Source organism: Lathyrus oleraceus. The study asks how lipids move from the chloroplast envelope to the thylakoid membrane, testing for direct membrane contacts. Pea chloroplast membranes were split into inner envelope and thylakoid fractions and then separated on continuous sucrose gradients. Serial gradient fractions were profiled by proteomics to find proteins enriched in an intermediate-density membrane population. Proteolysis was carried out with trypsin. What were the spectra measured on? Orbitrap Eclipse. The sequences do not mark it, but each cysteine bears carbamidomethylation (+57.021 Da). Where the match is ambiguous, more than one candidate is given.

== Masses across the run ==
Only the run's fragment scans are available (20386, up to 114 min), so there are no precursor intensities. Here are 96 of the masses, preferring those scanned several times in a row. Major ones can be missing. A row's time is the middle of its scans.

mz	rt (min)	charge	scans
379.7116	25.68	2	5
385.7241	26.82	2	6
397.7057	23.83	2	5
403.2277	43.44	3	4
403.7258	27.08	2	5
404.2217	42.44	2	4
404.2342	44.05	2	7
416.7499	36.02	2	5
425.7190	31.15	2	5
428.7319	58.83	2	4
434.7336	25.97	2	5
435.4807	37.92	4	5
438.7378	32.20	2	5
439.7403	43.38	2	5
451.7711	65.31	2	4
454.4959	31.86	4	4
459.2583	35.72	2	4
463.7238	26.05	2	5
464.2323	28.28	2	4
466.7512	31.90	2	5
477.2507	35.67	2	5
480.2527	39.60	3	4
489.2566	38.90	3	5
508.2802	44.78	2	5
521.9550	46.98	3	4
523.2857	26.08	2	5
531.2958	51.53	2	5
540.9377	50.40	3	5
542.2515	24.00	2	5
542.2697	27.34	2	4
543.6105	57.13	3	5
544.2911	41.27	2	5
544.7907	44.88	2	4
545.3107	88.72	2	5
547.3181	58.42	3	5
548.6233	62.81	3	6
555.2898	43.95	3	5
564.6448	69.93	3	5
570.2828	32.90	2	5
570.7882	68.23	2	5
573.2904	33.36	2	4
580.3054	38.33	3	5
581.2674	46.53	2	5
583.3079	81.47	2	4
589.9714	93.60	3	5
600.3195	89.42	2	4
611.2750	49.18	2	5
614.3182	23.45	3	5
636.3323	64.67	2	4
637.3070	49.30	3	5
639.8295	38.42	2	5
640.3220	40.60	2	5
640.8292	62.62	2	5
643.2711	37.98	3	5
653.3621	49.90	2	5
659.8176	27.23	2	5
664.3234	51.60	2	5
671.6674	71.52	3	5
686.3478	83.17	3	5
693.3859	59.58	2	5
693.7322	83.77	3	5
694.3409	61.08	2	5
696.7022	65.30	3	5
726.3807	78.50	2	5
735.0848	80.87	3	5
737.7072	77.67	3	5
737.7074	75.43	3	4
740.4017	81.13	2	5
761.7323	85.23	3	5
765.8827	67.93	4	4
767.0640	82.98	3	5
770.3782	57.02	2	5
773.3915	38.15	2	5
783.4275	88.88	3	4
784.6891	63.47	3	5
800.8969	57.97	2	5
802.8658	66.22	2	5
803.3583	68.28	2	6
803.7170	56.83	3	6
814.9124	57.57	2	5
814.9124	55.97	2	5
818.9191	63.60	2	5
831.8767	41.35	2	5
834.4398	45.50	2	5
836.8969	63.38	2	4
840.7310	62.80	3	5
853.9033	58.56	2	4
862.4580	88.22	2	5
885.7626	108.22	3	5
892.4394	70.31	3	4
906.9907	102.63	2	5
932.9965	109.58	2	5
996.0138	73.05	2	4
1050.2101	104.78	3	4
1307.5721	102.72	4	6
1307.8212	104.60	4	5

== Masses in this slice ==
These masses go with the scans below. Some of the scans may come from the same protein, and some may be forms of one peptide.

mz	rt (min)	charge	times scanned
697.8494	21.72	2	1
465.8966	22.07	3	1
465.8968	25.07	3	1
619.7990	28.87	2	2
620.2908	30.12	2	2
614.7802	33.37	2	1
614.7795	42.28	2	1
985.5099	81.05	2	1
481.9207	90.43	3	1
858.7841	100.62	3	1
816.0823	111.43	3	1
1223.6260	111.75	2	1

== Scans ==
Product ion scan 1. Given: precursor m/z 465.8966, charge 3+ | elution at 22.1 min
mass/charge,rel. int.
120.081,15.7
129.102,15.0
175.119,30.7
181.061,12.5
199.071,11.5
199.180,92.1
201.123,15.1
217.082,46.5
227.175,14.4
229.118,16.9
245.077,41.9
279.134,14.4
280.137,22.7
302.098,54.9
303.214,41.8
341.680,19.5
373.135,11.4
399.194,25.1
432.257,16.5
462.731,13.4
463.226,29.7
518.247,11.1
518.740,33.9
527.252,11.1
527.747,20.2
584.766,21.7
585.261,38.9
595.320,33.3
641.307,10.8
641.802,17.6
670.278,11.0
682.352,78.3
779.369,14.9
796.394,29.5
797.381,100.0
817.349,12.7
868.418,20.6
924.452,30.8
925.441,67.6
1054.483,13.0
Peak annotations: y6 797.381, a2 199.180, y5 682.352, y8 925.441, DEG internal 302.098, DE-CO internal 217.082, DE internal 245.077, y2 303.214, y10²⁺ 585.261, y9-H2O²⁺ 518.740, y4 595.320, y1 175.119, y8²⁺ 463.226, y6²⁺ 399.194, y7 868.418, y9²⁺ 527.747, y5²⁺ 341.680, y11²⁺ 641.802, LD internal 229.118, y3 432.257, LD-CO internal 201.123, y6-H2O 779.369, b2 227.175, y9 1054.483, DEGA internal 373.135
First choice: ILDEGAN[Deamidated]SYEKR 99%
Source protein: ATP-dependent Clp protease proteolytic subunit (KIW84_065795, A0A9D5AAQ2)

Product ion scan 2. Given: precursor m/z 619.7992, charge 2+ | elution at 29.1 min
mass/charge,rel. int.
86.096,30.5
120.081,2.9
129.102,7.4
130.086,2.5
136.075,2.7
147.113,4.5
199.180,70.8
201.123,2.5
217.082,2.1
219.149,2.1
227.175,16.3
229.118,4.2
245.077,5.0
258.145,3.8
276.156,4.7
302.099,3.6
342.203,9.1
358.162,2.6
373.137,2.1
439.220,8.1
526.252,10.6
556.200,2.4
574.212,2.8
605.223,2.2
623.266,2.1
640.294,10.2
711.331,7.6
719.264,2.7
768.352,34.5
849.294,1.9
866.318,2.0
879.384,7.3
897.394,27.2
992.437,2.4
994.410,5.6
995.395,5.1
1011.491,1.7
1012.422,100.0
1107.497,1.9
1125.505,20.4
Against scan 1, this peptide measures about 157.08 Da lighter. Recurring here: scan 1's b2. Moved by the same mass: that scan's y6 to 640.294 (y5 here), y7 to 711.331 (y6 here), y8 to 768.352 (y7 here), y9 to 897.394 (y8 here).
Peak annotations: y9 1012.422, a2 199.180, y7 768.352, Imm-L/I 86.096, y8 897.394, y10 1125.505, b2 227.175, y4 526.252, y5 640.294, b3 342.203, y3 439.220, y6 711.331, y1-H2O 129.102, y8-H2O 879.384, y9-H2O 994.410, y9-NH3 995.395, DE internal 245.077, y2 276.156, y1 147.113, LD internal 229.118, y2-H2O 258.145, DEG internal 302.099, Imm-Y 136.075, LDE internal 358.162, LD-CO internal 201.123, y1-NH3 130.086, DEGA internal 373.137, DE-CO internal 217.082, y5-NH3 623.266, y10-H2O 1107.497
First choice: ILDEGANSYEK 99%
Source protein: ATP-dependent Clp protease proteolytic subunit (KIW84_065795, A0A9D5AAQ2)

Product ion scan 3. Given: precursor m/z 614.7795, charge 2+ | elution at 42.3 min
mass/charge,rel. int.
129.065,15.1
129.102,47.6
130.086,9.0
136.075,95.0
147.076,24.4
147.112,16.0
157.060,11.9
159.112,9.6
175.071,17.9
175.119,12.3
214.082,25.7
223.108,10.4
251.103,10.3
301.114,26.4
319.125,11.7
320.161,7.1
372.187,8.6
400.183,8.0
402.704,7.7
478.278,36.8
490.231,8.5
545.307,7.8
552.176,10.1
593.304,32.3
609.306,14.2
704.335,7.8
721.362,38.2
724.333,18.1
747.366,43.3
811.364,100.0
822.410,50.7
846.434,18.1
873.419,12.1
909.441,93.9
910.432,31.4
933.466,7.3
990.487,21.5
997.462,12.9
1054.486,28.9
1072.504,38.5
Peak annotations: y6 811.364, y1-H2O 129.102, y6-CH4SO 747.366, y7 910.432, y9 1054.486, b4-H2O 301.114, b3-H2O 214.082, a2 147.076, y9-CH4SO 990.487, y7-CH4SO 846.434, y5 724.333, b2 175.071, y1 147.112, y4 609.306, y8 997.462, b2-H2O 157.060, b4 319.125, SDM[Oxidation]W[Oxidation] internal 552.176, y1-NH3 130.086, y8-H2O²⁺ 490.231, b5-H2O 400.183, y4-CH4SO 545.307, y8-CH4SO 933.466
First choice: SSGSVSDM[Oxidation]W[Oxidation]IK 75%
Source protein: ATP-dependent Clp protease proteolytic subunit (KIW84_065795, A0A9D5AAQ2), if the peptide is right

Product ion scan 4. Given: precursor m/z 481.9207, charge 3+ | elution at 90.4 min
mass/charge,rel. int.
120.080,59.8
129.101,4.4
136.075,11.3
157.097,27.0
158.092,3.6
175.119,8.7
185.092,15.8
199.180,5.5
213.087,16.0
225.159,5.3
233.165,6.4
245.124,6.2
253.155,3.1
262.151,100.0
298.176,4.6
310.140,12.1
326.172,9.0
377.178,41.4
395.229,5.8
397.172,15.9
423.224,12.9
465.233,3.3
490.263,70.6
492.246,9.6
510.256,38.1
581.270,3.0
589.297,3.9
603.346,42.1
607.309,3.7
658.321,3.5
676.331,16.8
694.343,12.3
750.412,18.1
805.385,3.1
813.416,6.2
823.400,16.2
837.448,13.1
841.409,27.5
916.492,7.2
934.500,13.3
Peak annotations: y2 262.151, y4 490.263, Imm-F 120.080, y5 603.346, y3 377.178, b5 510.256, b8 841.409, a2 157.097, y6 750.412, b7-H2O 676.331, b8-H2O 823.400, PD internal 213.087, b4 397.172, b2 185.092, y8 934.500, y7 837.448, PPDL internal 423.224, b7 694.343, PPD internal 310.140, b5-H2O 492.246, PDL internal 326.172, y1 175.119, y8-H2O 916.492, y2-NH3 245.124, a8 813.416, LPS internal 298.176, b6-H2O 589.297, b6 607.309, y1-NH3 158.092
First choice: SPPDLPSFLLDSR 99%
Source protein: ATP-dependent Clp protease proteolytic subunit (KIW84_065795, A0A9D5AAQ2)

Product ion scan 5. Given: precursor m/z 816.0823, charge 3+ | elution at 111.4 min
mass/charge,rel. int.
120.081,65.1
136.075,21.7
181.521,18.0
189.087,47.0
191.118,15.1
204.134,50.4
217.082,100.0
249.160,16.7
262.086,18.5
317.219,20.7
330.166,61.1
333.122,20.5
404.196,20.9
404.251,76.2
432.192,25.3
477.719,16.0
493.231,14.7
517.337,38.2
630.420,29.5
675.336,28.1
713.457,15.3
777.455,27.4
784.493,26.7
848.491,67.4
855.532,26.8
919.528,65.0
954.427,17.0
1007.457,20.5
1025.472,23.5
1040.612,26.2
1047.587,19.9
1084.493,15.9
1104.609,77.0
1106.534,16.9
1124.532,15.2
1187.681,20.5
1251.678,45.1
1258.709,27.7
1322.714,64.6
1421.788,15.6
Peak annotations: b2 217.082, y11 1104.609, y4 404.251, y8 848.491, Imm-F 120.081, y9 919.528, y13 1322.714, b3 330.166, y2 204.134, a2 189.087, y12 1251.678, y5 517.337, y6 630.420, b6-H2O 675.336, y13-CH4SO 1258.709, y7 777.455, y9-CH4SO 855.532, y8-CH4SO 784.493, y11-CH4SO 1040.612, VNM[Oxidation]A internal 432.192, b9 1025.472, Imm-Y 136.075, AFGQ internal 404.196, y3 317.219, y12-CH4SO 1187.681, b9-H2O 1007.457, NM[Oxidation]A internal 333.122, y10 1047.587, NM[Oxidation] internal 262.086, b8 954.427, y14 1421.788, y7-CH4SO 713.457, b10 1124.532, b4 493.231
First choice: SEIYTVNM[Oxidation]AVAFGQAAM[Oxidation]LLSLGK 99%
Source protein: ATP-dependent Clp protease proteolytic subunit (KIW84_065795, A0A9D5AAQ2)

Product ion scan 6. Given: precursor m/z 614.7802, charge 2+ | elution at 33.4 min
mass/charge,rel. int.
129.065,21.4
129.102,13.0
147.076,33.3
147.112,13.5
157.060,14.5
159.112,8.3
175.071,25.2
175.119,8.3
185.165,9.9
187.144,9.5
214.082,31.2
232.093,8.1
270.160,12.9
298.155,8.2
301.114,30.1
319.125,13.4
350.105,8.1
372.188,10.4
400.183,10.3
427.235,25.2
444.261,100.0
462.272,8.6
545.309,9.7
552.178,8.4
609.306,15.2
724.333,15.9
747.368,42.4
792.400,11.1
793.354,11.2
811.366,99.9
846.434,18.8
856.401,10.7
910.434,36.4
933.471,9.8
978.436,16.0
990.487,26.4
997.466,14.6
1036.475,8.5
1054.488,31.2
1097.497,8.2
Peak annotations: y3-H2O 444.261, y6 811.366, y6-CH4SO 747.368, y7 910.434, a2 147.076, y9 1054.488, b3-H2O 214.082, b4-H2O 301.114, y9-CH4SO 990.487, b2 175.071, y7-CH4SO 846.434, y5 724.333, y4 609.306, y8 997.466, b2-H2O 157.060, y1 147.112, b4 319.125, y1-H2O 129.102, y6-H2O 793.354, b5-H2O 400.183, y8-CH4SO 933.471, y4-CH4SO 545.309, y3 462.272, y9-H2O 1036.475, SDM[Oxidation]W[Oxidation] internal 552.178, b3 232.093, SDM[Oxidation] internal 350.105
First choice: SSGSVSDM[Oxidation]W[Oxidation]IK 75%
Source protein: ATP-dependent Clp protease proteolytic subunit (KIW84_065795, A0A9D5AAQ2), if the peptide is right

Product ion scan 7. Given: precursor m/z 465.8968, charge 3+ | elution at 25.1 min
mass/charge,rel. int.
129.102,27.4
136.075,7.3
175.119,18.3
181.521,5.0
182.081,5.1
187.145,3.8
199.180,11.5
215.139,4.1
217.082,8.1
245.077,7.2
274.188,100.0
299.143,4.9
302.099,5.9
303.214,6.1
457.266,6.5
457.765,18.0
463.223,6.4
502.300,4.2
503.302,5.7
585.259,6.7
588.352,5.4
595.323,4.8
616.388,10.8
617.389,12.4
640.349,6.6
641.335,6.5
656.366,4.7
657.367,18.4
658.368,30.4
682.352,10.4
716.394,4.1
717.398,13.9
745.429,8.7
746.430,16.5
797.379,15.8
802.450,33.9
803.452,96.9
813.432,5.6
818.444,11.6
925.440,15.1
Same precursor as scan 1, but 3 min later. Shared peaks include scan 1's y1, y2, y4, y5, y6, y8, y8²⁺ and y10²⁺.
Peak annotations: y1 175.119, y6 797.379, y8 925.440, a2 199.180, y5 682.352, Imm-Y 136.075, y10²⁺ 585.259, y8²⁺ 463.223, y2 303.214, y4 595.323
First choice: ILDEGAN[Deamidated]SYEKR 99%
Source protein: ATP-dependent Clp protease proteolytic subunit (KIW84_065795, A0A9D5AAQ2)

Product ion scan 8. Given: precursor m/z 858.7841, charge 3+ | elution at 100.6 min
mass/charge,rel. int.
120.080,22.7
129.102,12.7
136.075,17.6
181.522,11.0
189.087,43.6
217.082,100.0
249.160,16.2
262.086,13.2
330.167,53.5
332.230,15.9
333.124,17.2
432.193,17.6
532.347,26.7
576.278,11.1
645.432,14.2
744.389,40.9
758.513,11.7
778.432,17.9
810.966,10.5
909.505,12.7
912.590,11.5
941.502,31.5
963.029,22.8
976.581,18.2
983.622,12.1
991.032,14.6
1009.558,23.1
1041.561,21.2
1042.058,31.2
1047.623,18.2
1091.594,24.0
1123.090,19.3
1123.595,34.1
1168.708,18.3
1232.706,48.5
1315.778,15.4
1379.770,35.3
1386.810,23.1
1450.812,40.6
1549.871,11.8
Compared with scan 5, this peptide measures about 128.11 Da heavier. Shared peaks include that scan's b2 and b3. Shifted by that mass: scan 5's y2 to 332.230 (y3 here), y4 to 532.347 (y5 here), y5 to 645.432 (y6 here), y6 to 758.513 (y7 here), y8 to 976.581 (y9 here).
Peak annotations: b2 217.082, b3 330.167, y12 1232.706, a2 189.087, y14 1450.812, y13 1379.770, y21²⁺ 13C 1123.595, y18²⁺ 941.502, y20²⁺ 13C 1042.058, y5 532.347, y20-CH4SO²⁺ 1009.558, y14-CH4SO 1386.810, Imm-F 120.080, y20²⁺ 1041.561, y21²⁺ 1123.090, y12-CH4SO 1168.708, y10 1047.623, y9 976.581, Imm-Y 136.075, VNM[Oxidation]A internal 432.193, NM[Oxidation]A internal 333.124, y3 332.230, y13-CH4SO 1315.778, y19²⁺ 991.032, y6 645.432, NM[Oxidation] internal 262.086, y18-CH4SO²⁺ 909.505, y1-H2O 129.102, y10-CH4SO 983.622, y15 1549.871, y7 758.513, y9-CH4SO 912.590, y16²⁺ 810.966
First choice: SEIYTVNM[Oxidation]AVAFGQAAM[Oxidation]LLSLGKK 99%
Source protein: ATP-dependent Clp protease proteolytic subunit (KIW84_065795, A0A9D5AAQ2)

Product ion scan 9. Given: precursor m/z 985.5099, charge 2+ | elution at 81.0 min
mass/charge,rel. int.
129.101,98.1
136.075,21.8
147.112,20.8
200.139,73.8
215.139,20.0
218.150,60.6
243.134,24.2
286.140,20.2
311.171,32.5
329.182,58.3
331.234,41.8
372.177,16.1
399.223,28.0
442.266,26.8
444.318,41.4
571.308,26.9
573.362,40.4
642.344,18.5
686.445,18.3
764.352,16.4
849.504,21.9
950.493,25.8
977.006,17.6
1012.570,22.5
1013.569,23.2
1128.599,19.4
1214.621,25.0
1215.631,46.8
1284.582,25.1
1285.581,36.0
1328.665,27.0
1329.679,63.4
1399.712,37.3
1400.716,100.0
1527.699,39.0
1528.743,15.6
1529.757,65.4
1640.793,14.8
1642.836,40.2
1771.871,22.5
Peak annotations: y1-H2O 129.101, b2 200.139, y2 218.150, b3 329.182, y3 331.234, y4 444.318, y5 573.362, y12 1399.712, b11 13C 1285.581, b3-H2O 311.171, y11 1328.665, b5 571.308, b4 442.266, b11 1284.582, y10 1214.621, EL internal 243.134, y8 13C 1013.569, y8 1012.570, y7 849.504, Imm-Y 136.075, y1 147.112, EL-CO internal 215.139, b6 642.344, y6 686.445, prec-NH3²⁺ 977.006, ELE internal 372.177, y13 1528.743
First choice: AKELEANSDYYIELLAK 99%
Source protein: ATP-dependent Clp protease proteolytic subunit (KIW84_065795, A0A9D5AAQ2)

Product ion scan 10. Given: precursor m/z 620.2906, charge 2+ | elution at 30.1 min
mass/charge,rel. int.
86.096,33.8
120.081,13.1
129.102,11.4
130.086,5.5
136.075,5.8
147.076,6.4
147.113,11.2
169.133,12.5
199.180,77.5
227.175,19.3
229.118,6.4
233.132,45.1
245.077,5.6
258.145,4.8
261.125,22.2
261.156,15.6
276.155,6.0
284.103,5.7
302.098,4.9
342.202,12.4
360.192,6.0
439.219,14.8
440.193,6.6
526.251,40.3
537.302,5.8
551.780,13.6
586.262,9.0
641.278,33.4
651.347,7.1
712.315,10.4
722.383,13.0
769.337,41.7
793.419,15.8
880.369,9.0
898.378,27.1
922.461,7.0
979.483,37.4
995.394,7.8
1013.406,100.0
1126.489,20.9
Relative to scan 2, the neutral mass is about 0.98 Da heavier. Recurring here: scan 2's b2, b3, y1, y2, y3 and y4. Moved by the same mass: that scan's y5 to 641.278, y6 to 712.315, y7 to 769.337, y8 to 898.378, y9 to 1013.406.
Peak annotations: y9 1013.406, a2 199.180, y7 769.337, y4 526.251, Imm-L/I 86.096, y5 641.278, y8 898.378, y10 1126.489, b2 227.175, y3 439.219, b3 342.202, y1-H2O 129.102, y1 147.113, y6 712.315, y8-H2O 880.369, y9-H2O 995.394, LD internal 229.118, y2 276.155, Imm-Y 136.075, DE internal 245.077, y1-NH3 130.086, DEG internal 302.098, y2-H2O 258.145
First choice: ILDEGAN[Deamidated]SYEK 99%
Source protein: ATP-dependent Clp protease proteolytic subunit (KIW84_065795, A0A9D5AAQ2)

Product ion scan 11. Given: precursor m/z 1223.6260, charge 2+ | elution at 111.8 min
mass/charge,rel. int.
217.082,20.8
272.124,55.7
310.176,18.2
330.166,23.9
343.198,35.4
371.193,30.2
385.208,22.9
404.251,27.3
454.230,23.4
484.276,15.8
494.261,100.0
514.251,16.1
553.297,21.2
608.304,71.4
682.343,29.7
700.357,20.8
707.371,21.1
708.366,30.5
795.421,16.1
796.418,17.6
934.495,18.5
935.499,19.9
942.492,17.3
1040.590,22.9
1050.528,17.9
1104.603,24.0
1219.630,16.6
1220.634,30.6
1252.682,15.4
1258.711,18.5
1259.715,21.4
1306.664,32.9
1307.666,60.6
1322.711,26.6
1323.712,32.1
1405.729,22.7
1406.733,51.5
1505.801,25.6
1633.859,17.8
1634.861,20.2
Same neutral mass as scan 5, at another charge and at about the same time. Recurring here: scan 5's b2, b3, y4, y11 and y13.
Peak annotations: y13 13C 1323.712, y4 404.251, y13 1322.711, y11 1104.603, b3 330.166, y13-CH4SO 13C 1259.715, b2 217.082, y13-CH4SO 1258.711, y20-NH3²⁺ 1050.528
First choice: SEIYTVNM[Oxidation]AVAFGQAAM[Oxidation]LLSLGK 60%
Source protein: ATP-dependent Clp protease proteolytic subunit (KIW84_065795, A0A9D5AAQ2), if the peptide is right

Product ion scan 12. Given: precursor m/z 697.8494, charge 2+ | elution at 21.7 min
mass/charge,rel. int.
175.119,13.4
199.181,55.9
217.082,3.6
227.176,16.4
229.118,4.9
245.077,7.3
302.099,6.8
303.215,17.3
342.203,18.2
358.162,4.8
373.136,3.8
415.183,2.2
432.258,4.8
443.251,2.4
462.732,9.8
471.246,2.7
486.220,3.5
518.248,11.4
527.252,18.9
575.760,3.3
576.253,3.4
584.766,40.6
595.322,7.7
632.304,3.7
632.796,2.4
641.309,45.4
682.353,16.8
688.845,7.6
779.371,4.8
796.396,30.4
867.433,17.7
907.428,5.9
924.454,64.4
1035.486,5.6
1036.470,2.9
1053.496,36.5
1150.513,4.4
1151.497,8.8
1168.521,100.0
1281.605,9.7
Compared with scan 1, the neutral mass is about 0.98 Da lighter. Recurring here: scan 1's b2, y1, y2, y3, y4 and y5. Moved by the same mass, divided by the ion's charge: that scan's y6 to 796.396, y7 to 867.433, y8 to 924.454, y8²⁺ to 462.732, y9 to 1053.496.
Peak annotations: y10 1168.521, y8 924.454, a2 199.181, y11²⁺ 641.309, y10²⁺ 584.766, y9 1053.496, y6 796.396, y9²⁺ 527.252, b3 342.203, y7 867.433, y2 303.215, y5 682.353, b2 227.176, y1 175.119, y9-H2O²⁺ 518.248, y8²⁺ 462.732, y11 1281.605, y10-NH3 1151.497, y4 595.322, prec-H2O²⁺ 688.845, DE internal 245.077, DEG internal 302.099, y8-NH3 907.428, y9-H2O 1035.486, LD internal 229.118, y3 432.258, y6-NH3 779.371, LDE internal 358.162, y10-H2O 1150.513, DEGA internal 373.136, y11-H2O²⁺ 632.304, DE-CO internal 217.082, y10-NH3²⁺ 576.253, y10-H2O²⁺ 575.760, y9-NH3 1036.470, b4 471.246, a4 443.251, y11-NH3²⁺ 632.796, LDEG internal 415.183
First choice: ILDEGANSYEKR 99%
Source protein: ATP-dependent Clp protease proteolytic subunit (KIW84_065795, A0A9D5AAQ2)

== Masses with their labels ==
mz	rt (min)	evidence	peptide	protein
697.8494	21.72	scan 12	ILDEGANSYEKR	ATP-dependent Clp protease proteolytic subunit (A0A9D5AAQ2)
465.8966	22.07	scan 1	ILDEGAN[Deamidated]SYEKR	ATP-dependent Clp protease proteolytic subunit (A0A9D5AAQ2)
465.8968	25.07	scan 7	ILDEGAN[Deamidated]SYEKR	ATP-dependent Clp protease proteolytic subunit (A0A9D5AAQ2)
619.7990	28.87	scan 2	ILDEGANSYEK	ATP-dependent Clp protease proteolytic subunit (A0A9D5AAQ2)
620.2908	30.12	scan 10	ILDEGAN[Deamidated]SYEK	ATP-dependent Clp protease proteolytic subunit (A0A9D5AAQ2)
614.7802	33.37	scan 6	SSGSVSDM[Oxidation]W[Oxidation]IK (uncertain)	ATP-dependent Clp protease proteolytic subunit (A0A9D5AAQ2), if the peptide is right
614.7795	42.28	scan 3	SSGSVSDM[Oxidation]W[Oxidation]IK (uncertain)	ATP-dependent Clp protease proteolytic subunit (A0A9D5AAQ2), if the peptide is right
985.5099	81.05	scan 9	AKELEANSDYYIELLAK	ATP-dependent Clp protease proteolytic subunit (A0A9D5AAQ2)
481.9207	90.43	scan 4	SPPDLPSFLLDSR	ATP-dependent Clp protease proteolytic subunit (A0A9D5AAQ2)
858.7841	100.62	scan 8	SEIYTVNM[Oxidation]AVAFGQAAM[Oxidation]LLSLGKK	ATP-dependent Clp protease proteolytic subunit (A0A9D5AAQ2)
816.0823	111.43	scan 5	SEIYTVNM[Oxidation]AVAFGQAAM[Oxidation]LLSLGK	ATP-dependent Clp protease proteolytic subunit (A0A9D5AAQ2)
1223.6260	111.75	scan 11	SEIYTVNM[Oxidation]AVAFGQAAM[Oxidation]LLSLGK (uncertain)	ATP-dependent Clp protease proteolytic subunit (A0A9D5AAQ2), if the peptide is right

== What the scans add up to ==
- Scans 1, 2, 4, 5, 7, 8, 9, 10 and 12: 6 peptides of ATP-dependent Clp protease proteolytic subunit (KIW84_065795, A0A9D5AAQ2). These scans cover residues 148-160, 227-250, 282-298 and 331-342 of its 368 residues. Scans 3, 6 and 11 may belong here too.